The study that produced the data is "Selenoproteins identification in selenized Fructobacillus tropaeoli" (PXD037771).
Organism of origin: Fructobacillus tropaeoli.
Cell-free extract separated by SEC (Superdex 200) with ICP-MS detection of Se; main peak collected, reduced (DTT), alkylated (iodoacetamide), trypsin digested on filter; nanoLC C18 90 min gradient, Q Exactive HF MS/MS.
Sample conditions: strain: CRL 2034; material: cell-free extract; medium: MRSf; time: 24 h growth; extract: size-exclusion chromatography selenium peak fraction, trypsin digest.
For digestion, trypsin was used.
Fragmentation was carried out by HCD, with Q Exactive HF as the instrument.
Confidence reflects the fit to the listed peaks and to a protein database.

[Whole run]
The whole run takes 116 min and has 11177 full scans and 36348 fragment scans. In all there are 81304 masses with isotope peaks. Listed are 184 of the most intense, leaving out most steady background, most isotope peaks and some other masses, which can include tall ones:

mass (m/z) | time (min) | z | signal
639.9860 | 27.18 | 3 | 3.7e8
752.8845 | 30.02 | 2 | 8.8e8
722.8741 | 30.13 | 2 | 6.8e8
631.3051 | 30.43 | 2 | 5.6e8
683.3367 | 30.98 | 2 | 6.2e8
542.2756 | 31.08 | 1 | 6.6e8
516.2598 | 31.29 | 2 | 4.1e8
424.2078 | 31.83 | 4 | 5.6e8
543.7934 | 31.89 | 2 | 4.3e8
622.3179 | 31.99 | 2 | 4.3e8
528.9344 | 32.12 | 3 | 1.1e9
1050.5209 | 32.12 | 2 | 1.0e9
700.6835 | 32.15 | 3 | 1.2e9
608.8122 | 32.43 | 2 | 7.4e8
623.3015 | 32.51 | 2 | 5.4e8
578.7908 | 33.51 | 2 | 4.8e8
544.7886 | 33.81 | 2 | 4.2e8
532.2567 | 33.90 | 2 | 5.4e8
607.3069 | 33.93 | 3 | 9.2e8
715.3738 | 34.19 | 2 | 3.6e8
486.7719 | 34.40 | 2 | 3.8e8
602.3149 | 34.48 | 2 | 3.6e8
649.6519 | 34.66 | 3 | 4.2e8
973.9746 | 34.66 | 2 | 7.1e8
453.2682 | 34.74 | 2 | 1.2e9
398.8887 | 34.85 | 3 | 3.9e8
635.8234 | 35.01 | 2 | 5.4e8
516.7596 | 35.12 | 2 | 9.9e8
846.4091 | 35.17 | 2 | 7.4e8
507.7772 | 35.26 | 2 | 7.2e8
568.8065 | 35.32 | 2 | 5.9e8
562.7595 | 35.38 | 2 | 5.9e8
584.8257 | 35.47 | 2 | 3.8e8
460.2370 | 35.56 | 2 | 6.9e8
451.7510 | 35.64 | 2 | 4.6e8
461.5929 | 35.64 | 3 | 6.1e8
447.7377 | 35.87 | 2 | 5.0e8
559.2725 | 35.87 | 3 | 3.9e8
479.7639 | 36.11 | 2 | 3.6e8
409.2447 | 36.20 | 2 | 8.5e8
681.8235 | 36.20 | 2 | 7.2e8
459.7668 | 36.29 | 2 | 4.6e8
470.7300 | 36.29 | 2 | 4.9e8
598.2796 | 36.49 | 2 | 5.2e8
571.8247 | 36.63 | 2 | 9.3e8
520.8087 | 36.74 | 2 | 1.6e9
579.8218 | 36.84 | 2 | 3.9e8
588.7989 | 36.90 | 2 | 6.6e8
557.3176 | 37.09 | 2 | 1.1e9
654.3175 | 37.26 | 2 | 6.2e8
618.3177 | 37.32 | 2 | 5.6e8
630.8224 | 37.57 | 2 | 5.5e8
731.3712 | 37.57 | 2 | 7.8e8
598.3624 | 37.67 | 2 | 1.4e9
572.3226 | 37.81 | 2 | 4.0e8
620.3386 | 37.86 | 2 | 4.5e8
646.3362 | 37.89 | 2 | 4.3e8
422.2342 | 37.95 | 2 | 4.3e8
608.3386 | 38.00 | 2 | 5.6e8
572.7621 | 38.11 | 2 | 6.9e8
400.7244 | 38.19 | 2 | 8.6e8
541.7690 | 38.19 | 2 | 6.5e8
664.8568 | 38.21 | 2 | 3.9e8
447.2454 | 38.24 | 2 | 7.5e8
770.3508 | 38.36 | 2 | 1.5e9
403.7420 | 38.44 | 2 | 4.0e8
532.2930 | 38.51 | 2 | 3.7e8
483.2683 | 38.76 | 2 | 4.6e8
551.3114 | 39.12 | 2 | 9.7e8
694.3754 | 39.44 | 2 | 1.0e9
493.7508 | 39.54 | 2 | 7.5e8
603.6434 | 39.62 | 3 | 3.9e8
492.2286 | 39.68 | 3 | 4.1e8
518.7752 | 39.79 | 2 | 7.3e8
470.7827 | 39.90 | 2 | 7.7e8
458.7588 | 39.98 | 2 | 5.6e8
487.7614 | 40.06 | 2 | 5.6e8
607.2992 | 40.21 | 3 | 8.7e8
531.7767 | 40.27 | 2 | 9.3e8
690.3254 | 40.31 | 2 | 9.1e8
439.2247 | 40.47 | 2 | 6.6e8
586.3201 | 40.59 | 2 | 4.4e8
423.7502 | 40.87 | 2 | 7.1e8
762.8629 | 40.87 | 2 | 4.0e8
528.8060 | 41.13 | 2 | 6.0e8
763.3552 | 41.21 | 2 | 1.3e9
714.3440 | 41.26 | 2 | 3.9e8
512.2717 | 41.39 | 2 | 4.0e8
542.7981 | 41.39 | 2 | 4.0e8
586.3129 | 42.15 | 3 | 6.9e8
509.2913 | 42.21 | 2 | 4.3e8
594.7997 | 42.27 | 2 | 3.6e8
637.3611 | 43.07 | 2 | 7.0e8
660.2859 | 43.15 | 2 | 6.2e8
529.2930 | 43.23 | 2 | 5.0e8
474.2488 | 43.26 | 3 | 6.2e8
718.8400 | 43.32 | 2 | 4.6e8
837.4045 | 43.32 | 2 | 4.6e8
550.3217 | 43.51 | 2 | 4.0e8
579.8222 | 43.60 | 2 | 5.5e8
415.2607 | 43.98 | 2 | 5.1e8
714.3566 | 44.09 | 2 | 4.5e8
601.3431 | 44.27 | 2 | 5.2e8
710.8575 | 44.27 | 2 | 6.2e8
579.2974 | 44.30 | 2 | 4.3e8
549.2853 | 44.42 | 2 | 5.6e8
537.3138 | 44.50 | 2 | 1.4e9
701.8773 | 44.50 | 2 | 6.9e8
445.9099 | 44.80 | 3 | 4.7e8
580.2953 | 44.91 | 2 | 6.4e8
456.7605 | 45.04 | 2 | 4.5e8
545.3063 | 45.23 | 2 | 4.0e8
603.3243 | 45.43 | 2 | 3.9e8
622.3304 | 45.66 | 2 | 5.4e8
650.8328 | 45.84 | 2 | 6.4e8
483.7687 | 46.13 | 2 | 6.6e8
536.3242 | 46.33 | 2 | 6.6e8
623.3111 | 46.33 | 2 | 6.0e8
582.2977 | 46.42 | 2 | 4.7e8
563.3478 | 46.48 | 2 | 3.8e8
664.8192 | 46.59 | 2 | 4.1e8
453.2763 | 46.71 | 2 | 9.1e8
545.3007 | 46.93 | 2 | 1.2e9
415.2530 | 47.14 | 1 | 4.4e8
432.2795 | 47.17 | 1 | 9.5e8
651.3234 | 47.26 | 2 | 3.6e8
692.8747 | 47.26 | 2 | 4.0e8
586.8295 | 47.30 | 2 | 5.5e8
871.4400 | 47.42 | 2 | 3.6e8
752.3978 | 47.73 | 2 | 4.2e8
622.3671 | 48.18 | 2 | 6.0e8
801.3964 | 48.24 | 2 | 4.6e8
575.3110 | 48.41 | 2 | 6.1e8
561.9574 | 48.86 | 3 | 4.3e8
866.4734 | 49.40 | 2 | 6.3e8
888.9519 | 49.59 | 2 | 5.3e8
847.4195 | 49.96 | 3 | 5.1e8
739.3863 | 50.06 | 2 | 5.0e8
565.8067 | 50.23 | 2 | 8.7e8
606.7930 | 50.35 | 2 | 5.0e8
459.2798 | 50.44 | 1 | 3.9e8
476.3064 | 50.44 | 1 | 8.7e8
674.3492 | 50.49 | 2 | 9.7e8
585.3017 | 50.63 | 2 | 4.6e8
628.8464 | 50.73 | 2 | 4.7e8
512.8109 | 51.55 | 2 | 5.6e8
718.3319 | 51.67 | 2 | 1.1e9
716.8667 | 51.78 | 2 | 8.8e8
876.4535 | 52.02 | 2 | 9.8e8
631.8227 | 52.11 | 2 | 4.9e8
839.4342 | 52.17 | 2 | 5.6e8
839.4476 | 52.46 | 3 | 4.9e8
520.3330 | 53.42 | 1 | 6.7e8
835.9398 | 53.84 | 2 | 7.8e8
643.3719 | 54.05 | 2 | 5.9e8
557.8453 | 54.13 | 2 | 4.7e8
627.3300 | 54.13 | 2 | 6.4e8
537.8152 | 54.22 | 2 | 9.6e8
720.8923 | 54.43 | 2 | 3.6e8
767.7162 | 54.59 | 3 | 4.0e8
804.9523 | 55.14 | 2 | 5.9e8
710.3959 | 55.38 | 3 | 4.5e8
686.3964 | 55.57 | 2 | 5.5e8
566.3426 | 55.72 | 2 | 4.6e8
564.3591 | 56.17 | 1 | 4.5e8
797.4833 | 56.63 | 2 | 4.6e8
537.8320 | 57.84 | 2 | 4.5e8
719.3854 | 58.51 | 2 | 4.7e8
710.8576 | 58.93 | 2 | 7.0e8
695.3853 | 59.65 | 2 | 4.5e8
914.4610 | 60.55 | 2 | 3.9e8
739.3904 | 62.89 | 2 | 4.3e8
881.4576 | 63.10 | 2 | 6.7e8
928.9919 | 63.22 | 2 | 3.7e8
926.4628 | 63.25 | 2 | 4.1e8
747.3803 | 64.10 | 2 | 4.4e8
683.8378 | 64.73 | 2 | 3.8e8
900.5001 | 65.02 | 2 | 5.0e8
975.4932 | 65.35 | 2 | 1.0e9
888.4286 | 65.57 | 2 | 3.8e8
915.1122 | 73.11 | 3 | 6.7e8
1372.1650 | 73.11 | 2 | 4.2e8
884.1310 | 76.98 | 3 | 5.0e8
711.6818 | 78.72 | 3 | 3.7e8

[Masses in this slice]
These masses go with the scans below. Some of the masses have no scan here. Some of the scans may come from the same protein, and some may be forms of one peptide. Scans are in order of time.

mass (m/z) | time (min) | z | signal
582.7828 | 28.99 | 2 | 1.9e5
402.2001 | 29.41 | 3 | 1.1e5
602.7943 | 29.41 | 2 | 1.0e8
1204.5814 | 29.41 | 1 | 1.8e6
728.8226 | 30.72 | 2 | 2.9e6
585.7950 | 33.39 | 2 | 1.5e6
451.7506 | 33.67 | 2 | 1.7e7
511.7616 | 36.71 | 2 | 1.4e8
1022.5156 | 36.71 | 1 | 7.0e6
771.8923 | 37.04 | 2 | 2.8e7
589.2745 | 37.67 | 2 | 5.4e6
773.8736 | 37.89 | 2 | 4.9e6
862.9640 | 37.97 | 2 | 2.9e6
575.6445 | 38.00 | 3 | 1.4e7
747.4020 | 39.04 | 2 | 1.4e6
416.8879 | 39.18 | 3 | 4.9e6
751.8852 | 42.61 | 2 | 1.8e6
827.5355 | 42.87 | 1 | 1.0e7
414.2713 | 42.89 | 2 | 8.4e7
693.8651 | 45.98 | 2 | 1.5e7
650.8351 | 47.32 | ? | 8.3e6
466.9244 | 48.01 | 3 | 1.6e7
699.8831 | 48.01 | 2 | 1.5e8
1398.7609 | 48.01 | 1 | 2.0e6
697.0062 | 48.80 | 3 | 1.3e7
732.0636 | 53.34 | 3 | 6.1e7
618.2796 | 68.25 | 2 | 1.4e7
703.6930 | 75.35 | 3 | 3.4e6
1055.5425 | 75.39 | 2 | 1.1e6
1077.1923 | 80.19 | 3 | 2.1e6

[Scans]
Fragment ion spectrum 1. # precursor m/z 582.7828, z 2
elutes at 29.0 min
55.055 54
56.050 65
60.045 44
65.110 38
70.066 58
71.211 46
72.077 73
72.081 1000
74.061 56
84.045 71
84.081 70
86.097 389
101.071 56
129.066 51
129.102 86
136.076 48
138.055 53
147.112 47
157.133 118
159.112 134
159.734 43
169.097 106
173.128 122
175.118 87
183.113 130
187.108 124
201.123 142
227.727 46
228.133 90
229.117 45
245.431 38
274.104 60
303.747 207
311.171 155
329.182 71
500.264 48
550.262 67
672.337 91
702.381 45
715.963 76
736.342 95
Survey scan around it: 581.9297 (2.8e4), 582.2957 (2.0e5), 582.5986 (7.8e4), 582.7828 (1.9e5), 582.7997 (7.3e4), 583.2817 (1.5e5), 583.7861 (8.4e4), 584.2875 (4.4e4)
Matched peaks: -
Top hit: none found

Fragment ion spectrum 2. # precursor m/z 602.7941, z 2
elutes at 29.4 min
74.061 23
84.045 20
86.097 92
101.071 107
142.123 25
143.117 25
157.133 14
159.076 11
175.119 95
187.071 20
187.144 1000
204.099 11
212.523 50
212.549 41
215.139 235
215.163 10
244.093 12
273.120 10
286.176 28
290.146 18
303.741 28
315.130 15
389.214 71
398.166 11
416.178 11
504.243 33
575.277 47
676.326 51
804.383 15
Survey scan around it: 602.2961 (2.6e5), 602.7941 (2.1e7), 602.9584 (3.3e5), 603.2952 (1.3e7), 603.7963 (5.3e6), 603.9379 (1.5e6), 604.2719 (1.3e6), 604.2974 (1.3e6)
Matched peaks: y(1) +R (175.119); y(2) +D (290.146); y(3) +V (389.214); y(4) +D (504.243); y(5) +A (575.277); y(6) +T (676.326); y(7) +Q (804.383); b(2) +TI (215.139); b(3) +A (286.176); y(2)-17 (273.120); a(1) (74.061); a(2) (187.144); internal-AD-28 (159.076); internal-AD (187.071); internal-DQ (244.093); internal-ADQ (315.130); internal-ADQT (416.178); imm. Q-17 (84.045); imm. L/I (86.097); imm. Q (101.071)
Top hit: TIADQTADVDR (0.99)
Protein: Aminopeptidase (pepN, A0A3F3H8L1)

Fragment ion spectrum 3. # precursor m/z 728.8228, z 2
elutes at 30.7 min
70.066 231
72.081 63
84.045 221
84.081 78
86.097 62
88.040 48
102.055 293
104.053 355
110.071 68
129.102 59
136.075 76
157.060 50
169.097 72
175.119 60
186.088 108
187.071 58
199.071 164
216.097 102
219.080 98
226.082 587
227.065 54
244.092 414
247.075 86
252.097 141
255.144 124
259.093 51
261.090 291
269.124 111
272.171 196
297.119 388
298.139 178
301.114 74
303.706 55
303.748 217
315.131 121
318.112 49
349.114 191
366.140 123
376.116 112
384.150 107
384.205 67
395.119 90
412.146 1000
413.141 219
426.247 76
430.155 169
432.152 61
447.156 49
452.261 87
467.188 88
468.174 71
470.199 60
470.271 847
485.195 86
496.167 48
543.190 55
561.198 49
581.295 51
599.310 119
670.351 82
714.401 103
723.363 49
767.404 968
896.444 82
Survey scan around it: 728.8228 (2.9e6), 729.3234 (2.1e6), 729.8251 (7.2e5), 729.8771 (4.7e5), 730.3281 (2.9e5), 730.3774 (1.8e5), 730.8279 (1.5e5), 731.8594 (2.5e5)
Matched peaks: y(1) +R (175.119); y(2) +P (272.171); y(4) +PT (470.271); y(5) +E (599.310); y(6) +A (670.351); y(7) +P (767.404); y(7)(2+) (384.205); y(8) +E (896.444); b(2) +EN (244.092); b(3) +A (315.131); b(4) +D (430.155); b(5) +M (561.198); y(2)-17 (255.144); y(4)-18 (452.261); b(2)-18 (226.082); b(2)-17 (227.065); b(3)-18 (297.119); b(4)-18 (412.146); b(5)-18 (543.190); a(1) (102.055); a(2) (216.097); internal-PA (169.097); internal-NA (186.088); internal-AD (187.071); internal-DM-28 (219.080); internal-DM (247.075); internal-ME (261.090); internal-EPA (298.139); internal-NAD (301.114); internal-ADM (318.112); internal-DME (376.116); internal-NADM (432.152); internal-ADME (447.156); imm. P (70.066); imm. E-18 (84.045); imm. D (88.040); imm. M (104.053)
Top hit: ENADMEPAEPTPR (0.99)
Protein: DUF2785 domain-containing protein (FTRO_0040160, A0A3F3GZ42)

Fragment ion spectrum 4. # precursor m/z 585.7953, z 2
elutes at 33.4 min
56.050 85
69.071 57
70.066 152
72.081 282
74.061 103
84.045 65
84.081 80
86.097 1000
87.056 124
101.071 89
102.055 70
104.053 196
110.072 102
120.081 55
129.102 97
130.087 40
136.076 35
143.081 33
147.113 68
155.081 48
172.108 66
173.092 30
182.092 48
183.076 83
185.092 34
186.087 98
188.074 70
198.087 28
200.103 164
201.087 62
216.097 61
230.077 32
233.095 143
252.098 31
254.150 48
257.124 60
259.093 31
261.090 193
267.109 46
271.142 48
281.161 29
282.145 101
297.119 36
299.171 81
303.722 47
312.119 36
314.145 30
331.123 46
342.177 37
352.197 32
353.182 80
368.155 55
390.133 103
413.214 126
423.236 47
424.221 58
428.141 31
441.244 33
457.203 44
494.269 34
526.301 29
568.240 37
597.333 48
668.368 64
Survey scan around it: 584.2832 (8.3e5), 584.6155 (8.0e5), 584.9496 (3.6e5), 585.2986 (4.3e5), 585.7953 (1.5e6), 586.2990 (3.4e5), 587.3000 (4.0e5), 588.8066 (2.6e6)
Matched peaks: y(1) +K (147.113); y(3) +HE (413.214); y(4) +I (526.301); y(5) +A (597.333); y(5)(2+) (299.171); y(6) +A (668.368); b(2) +ME (261.090); b(3) +E (390.133); y(1)-18 (129.102); y(1)-17 (130.087); a(2) (233.095); internal-AA (143.081); internal-EE (259.093); internal-HE (267.109); imm. E-18 (84.045); imm. K-17 (84.081); imm. L/I (86.097); imm. E (102.055); imm. M (104.053); imm. H (110.072)
Top hit: MEELAAIHEK (0.99)
Protein: DUF2785 domain-containing protein (FTRO_0040160, A0A3F3GZ42)

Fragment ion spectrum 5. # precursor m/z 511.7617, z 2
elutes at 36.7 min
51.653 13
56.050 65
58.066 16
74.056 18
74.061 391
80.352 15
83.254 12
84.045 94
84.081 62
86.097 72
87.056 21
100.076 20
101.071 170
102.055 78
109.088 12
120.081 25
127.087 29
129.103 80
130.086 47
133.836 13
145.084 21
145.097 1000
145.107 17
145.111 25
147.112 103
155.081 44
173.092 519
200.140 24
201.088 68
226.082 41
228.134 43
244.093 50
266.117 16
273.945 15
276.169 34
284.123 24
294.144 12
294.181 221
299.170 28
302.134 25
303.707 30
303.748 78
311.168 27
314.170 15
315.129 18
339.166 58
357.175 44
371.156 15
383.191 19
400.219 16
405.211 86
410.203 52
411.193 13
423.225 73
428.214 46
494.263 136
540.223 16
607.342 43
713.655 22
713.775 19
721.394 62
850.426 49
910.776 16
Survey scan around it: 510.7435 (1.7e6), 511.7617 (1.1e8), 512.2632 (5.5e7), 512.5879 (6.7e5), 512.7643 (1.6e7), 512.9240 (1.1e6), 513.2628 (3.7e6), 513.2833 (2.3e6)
Matched peaks: y(1) +K (147.112); y(2) +F (294.181); y(3) +E (423.225); y(4) +A (494.263); y(5) +L (607.342); y(6) +N (721.394); y(7) +E (850.426); b(2) +TA (173.092); b(3) +E (302.134); y(1)-18 (129.103); y(1)-17 (130.086); y(2)-18 (276.169); y(3)-18 (405.211); b(2)-18 (155.081); b(3)-18 (284.123); a(1) (74.061); a(2) (145.097); internal-NL-28 (200.140); internal-AE (201.088); internal-EN-18 (226.082); internal-NL (228.134); internal-EN (244.093); internal-NLA (299.170); internal-LAE (314.170); internal-AEN (315.129); internal-ENL-18 (339.166); internal-ENL (357.175); internal-AENL (428.214); imm. E-18 (84.045); imm. K-17 (84.081); imm. L/I (86.097); imm. N (87.056); imm. E (102.055); imm. F (120.081)
Top hit: TAENLAEFK (0.99)
Protein: Aminopeptidase (pepN, A0A3F3H8L1)

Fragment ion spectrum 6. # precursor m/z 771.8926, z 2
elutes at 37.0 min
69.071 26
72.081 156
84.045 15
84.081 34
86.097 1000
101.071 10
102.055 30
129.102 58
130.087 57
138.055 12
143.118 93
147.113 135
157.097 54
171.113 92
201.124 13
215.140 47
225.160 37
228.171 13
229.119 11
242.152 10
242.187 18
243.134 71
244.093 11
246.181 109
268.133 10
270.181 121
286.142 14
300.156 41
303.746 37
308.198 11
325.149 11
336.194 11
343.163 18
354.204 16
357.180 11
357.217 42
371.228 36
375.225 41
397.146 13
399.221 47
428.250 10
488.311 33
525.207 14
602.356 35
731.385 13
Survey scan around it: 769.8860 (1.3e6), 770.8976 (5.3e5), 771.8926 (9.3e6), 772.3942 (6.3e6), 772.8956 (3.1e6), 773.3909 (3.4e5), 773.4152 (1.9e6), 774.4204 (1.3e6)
Matched peaks: -
Top hit: not identified

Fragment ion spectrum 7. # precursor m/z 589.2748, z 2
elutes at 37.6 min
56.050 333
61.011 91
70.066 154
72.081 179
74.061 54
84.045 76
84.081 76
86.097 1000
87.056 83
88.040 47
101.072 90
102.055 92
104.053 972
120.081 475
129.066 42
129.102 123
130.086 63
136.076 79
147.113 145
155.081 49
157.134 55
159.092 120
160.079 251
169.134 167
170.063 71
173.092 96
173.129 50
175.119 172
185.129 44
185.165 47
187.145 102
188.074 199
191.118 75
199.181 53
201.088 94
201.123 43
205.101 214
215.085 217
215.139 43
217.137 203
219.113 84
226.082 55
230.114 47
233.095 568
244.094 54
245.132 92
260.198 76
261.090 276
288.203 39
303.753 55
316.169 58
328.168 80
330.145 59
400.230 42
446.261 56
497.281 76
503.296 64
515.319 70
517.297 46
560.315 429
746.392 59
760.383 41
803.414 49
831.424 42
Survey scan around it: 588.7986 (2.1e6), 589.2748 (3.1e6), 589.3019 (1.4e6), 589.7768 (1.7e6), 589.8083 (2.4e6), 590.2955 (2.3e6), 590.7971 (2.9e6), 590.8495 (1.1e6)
Matched peaks: y(1) +R (175.119); y(2) +I (288.203); y(4) +SQ (503.296); y(5) +G (560.315); y(6) +W (746.392); y(7) +G (803.414); b(2) +ME (261.090); a(2) (233.095); internal-EN-18 (226.082); internal-EN (244.094); imm. E-18 (84.045); imm. L/I (86.097); imm. N (87.056); imm. Q (101.072); imm. E (102.055); imm. M (104.053); imm. W (159.092)
Top hit: MENGWGSQIR (0.99)
Protein: Peptide chain release factor 2 (prfB, A0A3F3H475)

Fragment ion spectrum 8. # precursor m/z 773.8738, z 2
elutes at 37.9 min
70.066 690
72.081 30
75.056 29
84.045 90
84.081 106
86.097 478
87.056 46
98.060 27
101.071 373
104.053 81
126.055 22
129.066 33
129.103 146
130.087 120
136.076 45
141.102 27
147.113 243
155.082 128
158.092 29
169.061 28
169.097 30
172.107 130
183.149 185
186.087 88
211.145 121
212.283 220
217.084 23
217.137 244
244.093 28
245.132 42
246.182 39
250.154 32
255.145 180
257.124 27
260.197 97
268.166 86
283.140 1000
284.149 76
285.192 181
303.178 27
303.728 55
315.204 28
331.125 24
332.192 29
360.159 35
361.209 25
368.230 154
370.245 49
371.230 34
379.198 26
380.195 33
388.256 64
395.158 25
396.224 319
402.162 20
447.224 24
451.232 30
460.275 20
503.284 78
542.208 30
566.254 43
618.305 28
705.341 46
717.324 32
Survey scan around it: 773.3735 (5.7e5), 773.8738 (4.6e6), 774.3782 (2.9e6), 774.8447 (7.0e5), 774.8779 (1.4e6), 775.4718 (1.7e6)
Matched peaks: y(1) +K (147.113); y(2) +L (260.197); y(3) +Q (388.256); y(4) +D (503.284); y(5) +D (618.305); y(6) +S (705.341); y(13)(2+) (717.324); b(2) +IP (211.145); b(3) +G (268.166); b(4) +Q (396.224); y(1)-18 (129.103); y(1)-17 (130.087); y(3)-18 (370.245); y(3)-17 (371.230); b(3)-18 (250.154); b(4)-17 (379.198); a(2) (183.149); a(4) (368.230); internal-PGQ (283.140); internal-PGQP (380.195); internal-PGQPA (451.232); internal-PGQPAD (566.254); imm. P (70.066); imm. Q-17 (84.045); imm. K-17 (84.081); imm. L/I (86.097); imm. Q (101.071); imm. Y (136.076)
Top hit: IPGQPADYSDDQLK (0.99)
Protein: Threonine dehydrogenase or Mannitol dehydrogenase (Mdh) (R53137_KAKDMLNK_00082, A0ABM9MM44)

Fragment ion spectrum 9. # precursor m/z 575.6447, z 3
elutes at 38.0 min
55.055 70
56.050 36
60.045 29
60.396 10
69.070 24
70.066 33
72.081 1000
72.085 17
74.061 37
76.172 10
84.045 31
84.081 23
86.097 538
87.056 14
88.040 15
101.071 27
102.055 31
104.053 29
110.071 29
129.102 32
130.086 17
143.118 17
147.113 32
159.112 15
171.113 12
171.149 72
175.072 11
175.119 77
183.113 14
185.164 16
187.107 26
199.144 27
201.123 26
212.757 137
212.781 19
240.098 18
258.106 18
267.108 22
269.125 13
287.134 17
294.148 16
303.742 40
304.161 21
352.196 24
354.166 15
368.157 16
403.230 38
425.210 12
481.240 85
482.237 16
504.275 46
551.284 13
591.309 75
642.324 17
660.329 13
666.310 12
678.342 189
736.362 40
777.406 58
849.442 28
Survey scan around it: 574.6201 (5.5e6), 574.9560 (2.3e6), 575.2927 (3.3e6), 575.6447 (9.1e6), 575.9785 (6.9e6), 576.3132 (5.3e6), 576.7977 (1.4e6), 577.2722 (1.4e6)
Matched peaks: y(1) +R (175.119); y(2) +E (304.161); y(3) +V (403.230); y(4) +T (504.275); y(5) +S (591.309); y(6) +S (678.342); y(7) +V (777.406); b(3) +LTH (352.196); b(4) +E (481.240); b(7) +PTG (736.362); b(8) +I (849.442); y(2)-17 (287.134); y(6)-18 (660.329); internal-GI-28 (143.118); internal-VS-28 (159.112); internal-GI (171.113); internal-VV-28 (171.149); internal-SS (175.072); internal-TV-18 (183.113); internal-VS (187.107); internal-VV (199.144); internal-TV (201.123); internal-HE (267.108); internal-THE (368.157); imm. S (60.045); imm. P (70.066); imm. V (72.081); imm. T (74.061); imm. E-18 (84.045); imm. L/I (86.097); imm. E (102.055); imm. H (110.071)
Top hit: LTHEPTGIVVSSTVER (0.99)
Protein: Peptide chain release factor 2 (prfB, A0A3F3H475)

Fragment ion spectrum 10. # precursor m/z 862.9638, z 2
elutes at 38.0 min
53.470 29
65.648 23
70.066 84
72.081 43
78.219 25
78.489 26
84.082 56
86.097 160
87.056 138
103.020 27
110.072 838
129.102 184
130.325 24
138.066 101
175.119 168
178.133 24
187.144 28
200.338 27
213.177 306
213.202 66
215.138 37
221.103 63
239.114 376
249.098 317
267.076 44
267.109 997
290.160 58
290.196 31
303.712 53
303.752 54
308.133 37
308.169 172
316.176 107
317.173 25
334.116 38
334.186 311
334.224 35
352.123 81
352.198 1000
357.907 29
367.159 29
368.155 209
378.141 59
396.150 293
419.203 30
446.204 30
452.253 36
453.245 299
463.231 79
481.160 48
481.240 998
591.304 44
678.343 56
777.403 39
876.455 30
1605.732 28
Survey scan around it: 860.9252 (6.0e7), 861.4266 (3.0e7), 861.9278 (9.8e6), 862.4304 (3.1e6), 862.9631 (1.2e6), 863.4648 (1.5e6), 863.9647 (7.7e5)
Same neutral mass as scan 9, at another charge and at about the same time. Recurring here: scan 9's b(3), b(4), y(1), y(5), y(6) and y(7).
Matched peaks: y(1) +R (175.119); y(5) (591.304); y(6) +S (678.343); y(7) +V (777.403); b(2) +LT (215.138); b(3) +H (352.198); b(4) +E (481.240); b(3)-18 (334.186); b(4)-18 (463.231); a(2) (187.144); a(4) (453.245); internal-TH-18 (221.103); internal-TH (239.114); internal-HE-18 (249.098); internal-HE (267.109); internal-THE (368.155); imm. P (70.066); imm. V (72.081); imm. L/I (86.097); imm. H (110.072)
Top hit: LTHEPTGIVVSSTVER (0.90)
Protein: Peptide chain release factor 2 (prfB, A0A3F3H475)

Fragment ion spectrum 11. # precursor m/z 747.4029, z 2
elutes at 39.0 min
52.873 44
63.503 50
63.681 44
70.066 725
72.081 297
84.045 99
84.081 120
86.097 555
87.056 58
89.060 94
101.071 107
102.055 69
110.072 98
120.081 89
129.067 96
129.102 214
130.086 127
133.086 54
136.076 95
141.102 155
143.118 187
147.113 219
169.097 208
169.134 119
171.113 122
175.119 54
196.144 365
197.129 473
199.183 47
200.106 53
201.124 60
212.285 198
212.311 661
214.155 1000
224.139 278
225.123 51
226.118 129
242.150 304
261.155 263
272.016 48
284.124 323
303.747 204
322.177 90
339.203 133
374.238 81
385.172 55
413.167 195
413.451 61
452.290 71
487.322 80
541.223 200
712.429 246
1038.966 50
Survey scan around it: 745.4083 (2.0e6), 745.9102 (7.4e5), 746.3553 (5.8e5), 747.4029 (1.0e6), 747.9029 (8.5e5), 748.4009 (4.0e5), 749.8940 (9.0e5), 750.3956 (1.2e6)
Matched peaks: y(1) +K (147.113); y(2) +N (261.155); y(3) +I (374.238); y(4) +L (487.322); y(6) +PQ (712.429); b(2) +QL (242.150); b(3) +P (339.203); y(1)-18 (129.102); y(1)-17 (130.086); b(2)-18 (224.139); b(2)-17 (225.123); b(3)-17 (322.177); a(1) (101.071); a(2) (214.155); internal-PA-28 (141.102); internal-PA (169.097); internal-QP (226.118); internal-PAD (284.124); internal-PADE (413.167); internal-PQLI (452.290); internal-PADEQ (541.223); imm. P (70.066); imm. E-18 (84.045); imm. K-17 (84.081); imm. L/I (86.097); imm. N (87.056); imm. E (102.055)
Top hit: QLPADEQPQLINK (0.99)
Protein: Methylmalonyl-CoA mutase (FTRO_0010570, A0A3F3GXZ3)

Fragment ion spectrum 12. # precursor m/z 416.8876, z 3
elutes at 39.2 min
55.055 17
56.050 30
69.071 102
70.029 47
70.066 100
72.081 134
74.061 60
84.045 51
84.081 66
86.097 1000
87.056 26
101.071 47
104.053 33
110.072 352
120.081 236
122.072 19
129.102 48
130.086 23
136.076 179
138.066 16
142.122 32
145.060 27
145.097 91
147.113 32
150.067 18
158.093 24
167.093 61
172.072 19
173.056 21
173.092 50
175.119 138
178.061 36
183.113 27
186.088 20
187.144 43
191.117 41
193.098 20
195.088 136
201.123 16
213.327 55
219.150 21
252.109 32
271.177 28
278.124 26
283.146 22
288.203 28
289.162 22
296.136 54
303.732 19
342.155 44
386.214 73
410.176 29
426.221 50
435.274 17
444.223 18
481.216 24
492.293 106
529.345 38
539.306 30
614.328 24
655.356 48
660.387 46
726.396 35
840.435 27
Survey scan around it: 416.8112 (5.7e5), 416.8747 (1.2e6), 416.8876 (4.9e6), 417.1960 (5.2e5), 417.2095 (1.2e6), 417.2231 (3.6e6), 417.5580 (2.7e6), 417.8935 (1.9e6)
Matched peaks: y(1) +R (175.119); y(2) +L (288.203); y(3) +F (435.274); y(4) +G (492.293); y(5) +Y (655.356); y(6) +A (726.396); y(7) +N (840.435); y(1)-17 (158.093); y(2)-17 (271.177); a(2) (187.144); internal-GH-28 (167.093); internal-NA (186.088); internal-GH (195.088); internal-HN (252.109); internal-TGH-18 (278.124); internal-TGH (296.136); internal-TGHN (410.176); imm. T (74.061); imm. L/I (86.097); imm. N (87.056); imm. H (110.072); imm. F (120.081); imm. Y (136.076)
Top hit: ITGHNAYGFLR (0.99)
Protein: Peptide chain release factor 2 (prfB, A0A3F3H475)

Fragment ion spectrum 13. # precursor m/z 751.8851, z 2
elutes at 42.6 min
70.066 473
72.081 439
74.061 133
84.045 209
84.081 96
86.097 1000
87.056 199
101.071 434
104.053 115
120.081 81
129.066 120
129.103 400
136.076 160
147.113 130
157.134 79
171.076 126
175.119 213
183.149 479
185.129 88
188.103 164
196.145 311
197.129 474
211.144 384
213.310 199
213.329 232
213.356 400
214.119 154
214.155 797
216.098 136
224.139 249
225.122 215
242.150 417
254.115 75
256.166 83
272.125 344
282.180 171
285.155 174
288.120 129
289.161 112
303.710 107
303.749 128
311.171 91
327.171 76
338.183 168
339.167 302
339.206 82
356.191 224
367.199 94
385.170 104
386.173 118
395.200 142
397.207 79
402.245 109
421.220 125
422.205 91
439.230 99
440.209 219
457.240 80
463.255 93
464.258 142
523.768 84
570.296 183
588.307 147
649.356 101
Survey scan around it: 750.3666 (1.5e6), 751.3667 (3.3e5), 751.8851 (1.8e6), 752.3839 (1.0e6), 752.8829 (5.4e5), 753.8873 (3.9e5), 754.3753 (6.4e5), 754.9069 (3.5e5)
Matched peaks: y(1) +R (175.119); y(2) +N (289.161); y(3) +L (402.245); y(5) +GE (588.307); y(9)(2+) (523.768); b(2) +QL (242.150); b(3) +N (356.191); b(4) +T (457.240); y(5)-18 (570.296); b(2)-18 (224.139); b(2)-17 (225.122); b(3)-18 (338.183); b(3)-17 (339.167); b(4)-18 (439.230); b(4)-17 (440.209); a(1) (101.071); a(2) (214.155); internal-PL-28 (183.149); internal-NT-28 (188.103); internal-PL (211.144); internal-NT (216.098); imm. P (70.066); imm. T (74.061); imm. E-18 (84.045); imm. L/I (86.097); imm. N (87.056); imm. M (104.053)
Top hit: QLNTPLTM[Oxidation]GELNR (0.99)
Protein: DUF2785 domain-containing protein (FTRO_0040160, A0A3F3GZ42)

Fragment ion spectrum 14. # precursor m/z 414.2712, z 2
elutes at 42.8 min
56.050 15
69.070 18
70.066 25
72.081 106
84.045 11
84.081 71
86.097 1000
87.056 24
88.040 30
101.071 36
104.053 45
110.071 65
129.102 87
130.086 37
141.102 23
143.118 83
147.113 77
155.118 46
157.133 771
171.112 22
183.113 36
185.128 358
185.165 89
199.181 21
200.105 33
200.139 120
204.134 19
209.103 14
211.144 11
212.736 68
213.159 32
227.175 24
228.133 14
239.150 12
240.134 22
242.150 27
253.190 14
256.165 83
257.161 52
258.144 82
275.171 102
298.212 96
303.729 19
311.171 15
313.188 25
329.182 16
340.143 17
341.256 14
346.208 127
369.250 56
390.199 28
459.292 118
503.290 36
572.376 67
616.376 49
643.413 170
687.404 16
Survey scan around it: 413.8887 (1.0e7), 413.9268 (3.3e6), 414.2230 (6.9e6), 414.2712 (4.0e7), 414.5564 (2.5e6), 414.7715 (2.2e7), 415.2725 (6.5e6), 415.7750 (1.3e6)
Matched peaks: y(1) +K (147.113); y(2) +Q (275.171); y(3) +A (346.208); y(4) +L (459.292); y(5) +L (572.376); y(6) +A (643.413); b(2) +AL (185.128); b(3) +A (256.165); b(4) +L (369.250); y(1)-18 (129.102); y(1)-17 (130.086); y(2)-18 (257.161); y(2)-17 (258.144); y(3)-17 (329.182); a(2) (157.133); a(4) (341.256); internal-LL-28 (199.181); internal-LL (227.175); internal-LAL (298.212); internal-LAQ (313.188); imm. Q-17 (84.045); imm. K-17 (84.081); imm. L/I (86.097); imm. Q (101.071)
Top hit: ALALLAQK (0.99)
Protein: Aminopeptidase (pepN, A0A3F3H8L1)

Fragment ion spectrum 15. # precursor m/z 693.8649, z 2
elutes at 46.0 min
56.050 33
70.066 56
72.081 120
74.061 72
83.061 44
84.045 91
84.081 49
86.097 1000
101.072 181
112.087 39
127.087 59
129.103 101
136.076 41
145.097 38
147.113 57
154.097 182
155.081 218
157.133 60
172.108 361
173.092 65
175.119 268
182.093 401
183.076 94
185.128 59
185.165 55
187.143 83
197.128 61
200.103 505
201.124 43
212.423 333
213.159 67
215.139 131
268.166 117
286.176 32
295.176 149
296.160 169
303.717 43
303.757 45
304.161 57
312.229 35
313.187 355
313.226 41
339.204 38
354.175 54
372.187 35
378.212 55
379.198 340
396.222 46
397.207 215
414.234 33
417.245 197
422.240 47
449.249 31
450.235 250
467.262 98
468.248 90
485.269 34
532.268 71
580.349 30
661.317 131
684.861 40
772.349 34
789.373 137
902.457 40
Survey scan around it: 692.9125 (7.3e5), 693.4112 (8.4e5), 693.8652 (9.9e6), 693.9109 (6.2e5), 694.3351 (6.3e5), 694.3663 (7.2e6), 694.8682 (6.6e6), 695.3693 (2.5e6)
Matched peaks: y(1) +R (175.119); y(2) +E (304.161); y(3) +I (417.245); y(4) +D (532.268); y(5) +E (661.317); y(6) +Q (789.373); y(7) +I (902.457); b(2) +QA (200.103); b(3) +L (313.187); b(4) +T (414.234); b(5) +A (485.269); y(6)-17 (772.349); b(2)-18 (182.093); b(2)-17 (183.076); b(3)-18 (295.176); b(3)-17 (296.160); b(4)-18 (396.222); b(4)-17 (397.207); b(5)-18 (467.262); b(5)-17 (468.248); b(6)-18 (580.349); a(1) (101.072); a(2) (172.108); precursor-18(2+) (684.861); internal-TA-28 (145.097); internal-TA-18 (155.081); internal-AL-28 (157.133); internal-TA (173.092); internal-AL (185.128); internal-LT-28 (187.143); internal-LT-18 (197.128); internal-LT (215.139); internal-ALT-18 (268.166); internal-ALT (286.176); imm. T (74.061); imm. E-18 (84.045); imm. L/I (86.097); imm. R-17 (112.087)
Top hit: QALTAIQEDIER (0.99)
Protein: Peptide chain release factor 2 (prfB, A0A3F3H475)

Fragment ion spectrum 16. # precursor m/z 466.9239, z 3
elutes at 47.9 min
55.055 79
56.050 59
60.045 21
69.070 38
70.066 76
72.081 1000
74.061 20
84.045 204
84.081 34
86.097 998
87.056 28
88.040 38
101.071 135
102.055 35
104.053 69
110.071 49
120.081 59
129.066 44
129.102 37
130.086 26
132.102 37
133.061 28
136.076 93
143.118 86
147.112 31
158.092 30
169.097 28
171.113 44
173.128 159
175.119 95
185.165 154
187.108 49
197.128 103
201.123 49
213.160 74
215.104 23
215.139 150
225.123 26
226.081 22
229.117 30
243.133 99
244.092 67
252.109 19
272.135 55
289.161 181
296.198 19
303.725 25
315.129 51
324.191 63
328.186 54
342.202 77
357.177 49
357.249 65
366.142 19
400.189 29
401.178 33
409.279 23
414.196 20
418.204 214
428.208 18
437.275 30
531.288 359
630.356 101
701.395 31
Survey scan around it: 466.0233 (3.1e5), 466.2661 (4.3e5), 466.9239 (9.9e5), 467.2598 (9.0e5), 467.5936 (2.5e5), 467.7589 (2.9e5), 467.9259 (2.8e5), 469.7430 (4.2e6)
Matched peaks: y(1) +R (175.119); y(2) +N (289.161); y(3) +E (418.204); y(4) +I (531.288); y(5) +V (630.356); y(6) +A (701.395); b(2) +EI (243.133); b(3) +V (342.202); y(1)-17 (158.092); y(2)-17 (272.135); y(3)-18 (400.189); y(3)-17 (401.178); b(2)-18 (225.123); b(3)-18 (324.191); b(4)-18 (437.275); a(1) (102.055); a(2) (215.139); internal-AV-28 (143.118); internal-AV (171.113); internal-IV-28 (185.165); internal-ID-28 (201.123); internal-IV (213.160); internal-ID (229.117); internal-DQ (244.092); internal-DQA (315.129); internal-VID (328.186); internal-IDQ (357.177); internal-DQAV (414.196); imm. V (72.081); imm. E-18 (84.045); imm. L/I (86.097); imm. N (87.056); imm. D (88.040); imm. Q (101.071)
Top hit: EIVIDQAVIENR (0.99)
Protein: Aminopeptidase (pepN, A0A3F3H8L1)

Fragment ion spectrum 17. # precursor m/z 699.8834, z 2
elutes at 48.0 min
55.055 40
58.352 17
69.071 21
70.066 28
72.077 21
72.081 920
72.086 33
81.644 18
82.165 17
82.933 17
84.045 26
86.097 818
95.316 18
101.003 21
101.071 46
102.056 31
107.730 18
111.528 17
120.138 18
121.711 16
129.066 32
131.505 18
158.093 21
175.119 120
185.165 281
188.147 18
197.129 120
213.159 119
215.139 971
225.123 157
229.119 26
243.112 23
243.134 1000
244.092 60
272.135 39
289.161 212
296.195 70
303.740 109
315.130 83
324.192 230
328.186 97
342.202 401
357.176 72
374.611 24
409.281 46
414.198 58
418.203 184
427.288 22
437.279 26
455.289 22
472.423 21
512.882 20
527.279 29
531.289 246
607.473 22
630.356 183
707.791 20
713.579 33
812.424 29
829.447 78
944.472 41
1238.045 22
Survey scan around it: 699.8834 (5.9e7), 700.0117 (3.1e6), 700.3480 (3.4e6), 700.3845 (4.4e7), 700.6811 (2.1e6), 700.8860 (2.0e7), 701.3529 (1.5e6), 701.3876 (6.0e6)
The same neutral mass as scan 16, in a different charge state and at about the same time. Shared peaks include that scan's b(2), b(3), y(1), y(2), y(3), y(4) and y(5).
Matched peaks: y(1) +R (175.119); y(2) +N (289.161); y(3) +E (418.203); y(4) +I (531.289); y(5) +V (630.356); y(7) +QA (829.447); y(8) +D (944.472); b(2) +EI (243.134); b(3) +V (342.202); b(4) +I (455.289); y(1)-17 (158.093); y(2)-17 (272.135); y(7)-17 (812.424); b(2)-18 (225.123); b(3)-18 (324.192); b(4)-18 (437.279); a(1) (102.056); a(2) (215.139); a(4) (427.288); internal-IV-28 (185.165); internal-IV (213.159); internal-ID (229.119); internal-DQ (244.092); internal-DQA (315.130); internal-VID (328.186); internal-IDQ (357.176); internal-DQAV (414.198); imm. V (72.081); imm. E-18 (84.045); imm. L/I (86.097); imm. Q (101.071)
Top hit: EIVIDQAVIENR (0.99)
Protein: Aminopeptidase (pepN, A0A3F3H8L1)

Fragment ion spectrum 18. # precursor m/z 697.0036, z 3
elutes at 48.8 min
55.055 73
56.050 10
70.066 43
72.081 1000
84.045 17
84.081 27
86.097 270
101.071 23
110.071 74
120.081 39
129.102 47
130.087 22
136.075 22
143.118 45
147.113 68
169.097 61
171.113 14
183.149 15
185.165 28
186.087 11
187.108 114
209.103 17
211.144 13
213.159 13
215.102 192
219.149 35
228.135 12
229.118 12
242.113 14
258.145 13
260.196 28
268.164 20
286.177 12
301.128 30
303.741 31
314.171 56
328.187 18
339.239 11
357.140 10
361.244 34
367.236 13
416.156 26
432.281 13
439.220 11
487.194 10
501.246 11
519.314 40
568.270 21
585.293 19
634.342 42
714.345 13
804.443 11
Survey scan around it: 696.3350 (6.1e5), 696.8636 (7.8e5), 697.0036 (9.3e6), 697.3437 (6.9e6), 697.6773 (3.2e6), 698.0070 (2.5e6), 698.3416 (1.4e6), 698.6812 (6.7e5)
Matched peaks: y(1) +K (147.113); y(2) +L (260.196); y(3) +T (361.244); y(4) +A (432.281); y(5) +S (519.314); y(6) +D (634.342); y(8) +GI (804.443); b(2) +VD (215.102); b(3) +V (314.171); y(1)-18 (129.102); y(1)-17 (130.087); a(2) (187.108); a(3) (286.177); internal-GI-28 (143.118); internal-GI (171.113); internal-VL-28 (185.165); internal-HA (209.103); internal-VL (213.159); internal-LD (229.118); internal-YH (301.128); internal-DVL (328.187); internal-DYH (416.156); internal-DYHA (487.194); imm. V (72.081); imm. E-18 (84.045); imm. K-17 (84.081); imm. L/I (86.097); imm. H (110.071); imm. Y (136.075)
Top hit: VDVLDYHAGDEAGIDSATLK (0.90)
Protein: Peptide chain release factor 2 (prfB, A0A3F3H475)

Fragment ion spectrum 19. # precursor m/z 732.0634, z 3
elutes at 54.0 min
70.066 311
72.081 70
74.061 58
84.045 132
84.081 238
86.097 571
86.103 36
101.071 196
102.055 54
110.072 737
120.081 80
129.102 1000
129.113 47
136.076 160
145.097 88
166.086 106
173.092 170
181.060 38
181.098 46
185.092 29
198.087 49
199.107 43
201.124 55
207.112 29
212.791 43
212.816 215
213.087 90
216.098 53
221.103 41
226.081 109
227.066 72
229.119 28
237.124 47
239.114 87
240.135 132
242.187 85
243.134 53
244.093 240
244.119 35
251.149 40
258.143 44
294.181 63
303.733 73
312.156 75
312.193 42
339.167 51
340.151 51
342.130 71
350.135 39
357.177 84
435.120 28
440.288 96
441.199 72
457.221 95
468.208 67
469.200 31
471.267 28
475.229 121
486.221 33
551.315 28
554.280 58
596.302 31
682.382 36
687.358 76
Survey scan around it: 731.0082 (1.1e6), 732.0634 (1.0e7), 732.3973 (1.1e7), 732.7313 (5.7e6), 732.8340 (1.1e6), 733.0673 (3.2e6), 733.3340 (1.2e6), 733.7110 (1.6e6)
Matched peaks: -
Top hit: unknown

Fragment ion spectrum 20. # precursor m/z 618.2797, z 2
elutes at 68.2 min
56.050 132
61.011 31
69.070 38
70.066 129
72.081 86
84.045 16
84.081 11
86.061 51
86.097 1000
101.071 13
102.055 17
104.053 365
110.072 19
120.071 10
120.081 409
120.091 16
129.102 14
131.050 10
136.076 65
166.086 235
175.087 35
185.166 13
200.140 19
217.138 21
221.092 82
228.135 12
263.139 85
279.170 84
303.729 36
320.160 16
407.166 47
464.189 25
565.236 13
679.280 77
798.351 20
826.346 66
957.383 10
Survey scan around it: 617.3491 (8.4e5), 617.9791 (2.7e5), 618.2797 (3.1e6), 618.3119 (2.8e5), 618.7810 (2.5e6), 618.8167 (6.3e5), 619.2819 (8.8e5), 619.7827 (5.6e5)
Matched peaks: -
Top hit: unassigned

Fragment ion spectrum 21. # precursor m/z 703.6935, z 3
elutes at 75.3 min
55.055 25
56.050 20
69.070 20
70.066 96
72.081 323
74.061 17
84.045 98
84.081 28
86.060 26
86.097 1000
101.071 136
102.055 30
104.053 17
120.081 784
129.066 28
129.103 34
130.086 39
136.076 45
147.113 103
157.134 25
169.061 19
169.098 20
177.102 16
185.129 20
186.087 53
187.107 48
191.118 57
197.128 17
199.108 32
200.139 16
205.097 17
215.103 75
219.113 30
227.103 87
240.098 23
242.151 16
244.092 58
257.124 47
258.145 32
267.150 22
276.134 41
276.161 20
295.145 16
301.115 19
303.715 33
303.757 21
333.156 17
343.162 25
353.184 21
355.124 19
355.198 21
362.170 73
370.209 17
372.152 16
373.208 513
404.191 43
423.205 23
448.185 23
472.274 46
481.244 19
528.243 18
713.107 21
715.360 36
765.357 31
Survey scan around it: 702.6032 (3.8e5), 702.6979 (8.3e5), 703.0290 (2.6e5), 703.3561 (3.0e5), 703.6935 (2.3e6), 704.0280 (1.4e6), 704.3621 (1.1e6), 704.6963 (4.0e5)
Matched peaks: y(1) +K (147.113); y(1)(2+) (74.061); y(3) +PE (373.208); y(3)(2+) (187.107); y(4) +V (472.274); y(6) +DQ (715.360); b(2) +VD (215.103); b(3) +F (362.170); b(6) +FQQ (765.357); y(1)-18 (129.103); y(1)-17 (130.086); y(2)-18 (258.145); y(3)-18 (355.198); internal-LA-28 (157.134); internal-FG-28 (177.102); internal-LA (185.129); internal-GQ (186.087); internal-AF-28 (191.118); internal-VP (197.128); internal-PE-28 (199.108); internal-FG (205.097); internal-AF (219.113); internal-PE (227.103); internal-QI (242.151); internal-QD (244.092); internal-QQ (257.124); internal-FF-28 (267.150); internal-FQ (276.134); internal-FF (295.145); internal-GQD (301.115); internal-FGQ (333.156); internal-DQV (343.162); internal-QQI (370.209); internal-QDQ (372.152); internal-FQQ (404.191); internal-FFQ (423.205); internal-FGQD (448.185); imm. P (70.066); imm. V (72.081); imm. E-18 (84.045); imm. K-17 (84.081); imm. L/I (86.097); imm. Q (101.071); imm. E (102.055); imm. F (120.081)
Top hit: VDFFQQILAFGQDQVPEK (0.90)
Protein: DUF2785 domain-containing protein (FTRO_0040160, A0A3F3GZ42)

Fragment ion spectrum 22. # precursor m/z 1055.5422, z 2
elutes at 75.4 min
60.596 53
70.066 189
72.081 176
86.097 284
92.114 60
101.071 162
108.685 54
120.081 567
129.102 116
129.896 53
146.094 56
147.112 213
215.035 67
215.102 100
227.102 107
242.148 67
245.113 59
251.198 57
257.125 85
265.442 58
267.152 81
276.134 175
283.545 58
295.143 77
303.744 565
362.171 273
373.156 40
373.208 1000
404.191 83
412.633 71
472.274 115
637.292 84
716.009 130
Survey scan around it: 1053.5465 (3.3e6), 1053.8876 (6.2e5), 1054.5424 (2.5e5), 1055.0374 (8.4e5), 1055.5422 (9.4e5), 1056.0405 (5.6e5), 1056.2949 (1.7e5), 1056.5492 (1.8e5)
Matched peaks: y(1) +K (147.112); y(3) +PE (373.208); y(4) +V (472.274); b(2) +VD (215.102); b(3) +F (362.171); b(5) +FQ (637.292); y(1)-18 (129.102); internal-PE (227.102); internal-QI (242.148); internal-QQ (257.125); internal-FQ (276.134); internal-FF (295.143); internal-FQQ (404.191); imm. P (70.066); imm. V (72.081); imm. L/I (86.097); imm. Q (101.071); imm. F (120.081)
Top hit: VDFFQQILAFGQDQVPEK via the M+1 peak (0.65)
Protein: DUF2785 domain-containing protein (FTRO_0040160, A0A3F3GZ42), if the peptide is right

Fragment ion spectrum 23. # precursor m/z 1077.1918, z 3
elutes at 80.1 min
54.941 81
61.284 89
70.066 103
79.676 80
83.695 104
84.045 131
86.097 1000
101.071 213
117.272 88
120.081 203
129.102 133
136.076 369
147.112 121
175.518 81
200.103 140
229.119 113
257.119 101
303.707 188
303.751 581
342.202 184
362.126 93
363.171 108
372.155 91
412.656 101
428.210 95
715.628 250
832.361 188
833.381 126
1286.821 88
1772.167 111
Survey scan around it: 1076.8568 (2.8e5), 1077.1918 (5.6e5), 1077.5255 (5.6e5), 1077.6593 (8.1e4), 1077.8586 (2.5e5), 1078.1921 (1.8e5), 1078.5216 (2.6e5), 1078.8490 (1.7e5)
Matched peaks: -
Top hit: unidentified

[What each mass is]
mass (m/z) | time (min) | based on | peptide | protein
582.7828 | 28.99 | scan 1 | no label | -
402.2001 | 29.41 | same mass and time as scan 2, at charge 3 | TIADQTADVDR | pepN
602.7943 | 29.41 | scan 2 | TIADQTADVDR | pepN
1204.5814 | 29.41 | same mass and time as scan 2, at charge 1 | TIADQTADVDR | pepN
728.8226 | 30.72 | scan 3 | ENADMEPAEPTPR | DUF2785 domain-containing protein (A0A3F3GZ42)
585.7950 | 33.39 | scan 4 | MEELAAIHEK | DUF2785 domain-containing protein (A0A3F3GZ42)
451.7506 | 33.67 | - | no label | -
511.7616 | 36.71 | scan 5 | TAENLAEFK | pepN
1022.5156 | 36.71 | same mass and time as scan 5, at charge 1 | TAENLAEFK | pepN
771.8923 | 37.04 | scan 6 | no label | -
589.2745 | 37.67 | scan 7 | MENGWGSQIR | prfB
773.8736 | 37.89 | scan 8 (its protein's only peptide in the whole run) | IPGQPADYSDDQLK | Threonine dehydrogenase or Mannitol dehydrogenase (Mdh) (A0ABM9MM44) (rests on one peptide)
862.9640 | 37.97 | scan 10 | LTHEPTGIVVSSTVER | prfB
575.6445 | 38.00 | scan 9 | LTHEPTGIVVSSTVER | prfB
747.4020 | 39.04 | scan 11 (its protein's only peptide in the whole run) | QLPADEQPQLINK | Methylmalonyl-CoA mutase (A0A3F3GXZ3) (rests on one peptide)
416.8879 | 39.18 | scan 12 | ITGHNAYGFLR | prfB
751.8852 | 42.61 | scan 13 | QLNTPLTM[Oxidation]GELNR | DUF2785 domain-containing protein (A0A3F3GZ42)
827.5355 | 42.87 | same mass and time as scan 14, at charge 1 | ALALLAQK | pepN
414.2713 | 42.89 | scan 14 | ALALLAQK | pepN
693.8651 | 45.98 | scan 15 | QALTAIQEDIER | prfB
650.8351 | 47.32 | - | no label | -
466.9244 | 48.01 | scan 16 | EIVIDQAVIENR | pepN
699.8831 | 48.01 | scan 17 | EIVIDQAVIENR | pepN
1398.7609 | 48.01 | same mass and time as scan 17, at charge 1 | EIVIDQAVIENR | pepN
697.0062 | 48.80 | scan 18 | VDVLDYHAGDEAGIDSATLK | prfB
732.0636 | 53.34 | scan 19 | no label | -
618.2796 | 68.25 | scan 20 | no label | -
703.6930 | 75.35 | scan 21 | VDFFQQILAFGQDQVPEK | DUF2785 domain-containing protein (A0A3F3GZ42)
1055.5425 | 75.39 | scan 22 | VDFFQQILAFGQDQVPEK via the M+1 peak (uncertain) | DUF2785 domain-containing protein (A0A3F3GZ42), if the peptide is right
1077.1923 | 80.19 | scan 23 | no label | -

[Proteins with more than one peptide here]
- Scans 2, 5, 14, 16 and 17: 4 peptides of Aminopeptidase (pepN, A0A3F3H8L1). These scans cover residues 795-803, 818-829 and 832-850 of its 850 residues.
- Scans 3, 4, 13 and 21: 4 peptides of DUF2785 domain-containing protein (FTRO_0040160, A0A3F3GZ42). These scans cover residues 1-10, 36-48, 238-250 and 299-316 of its 329 residues. Scan 22 may belong here too.
- Scans 7, 9, 10, 12, 15 and 18: 5 peptides of Peptide chain release factor 2 (prfB, A0A3F3H475). These scans cover residues 8-19, 163-193, 263-278 and 315-324 of its 372 residues.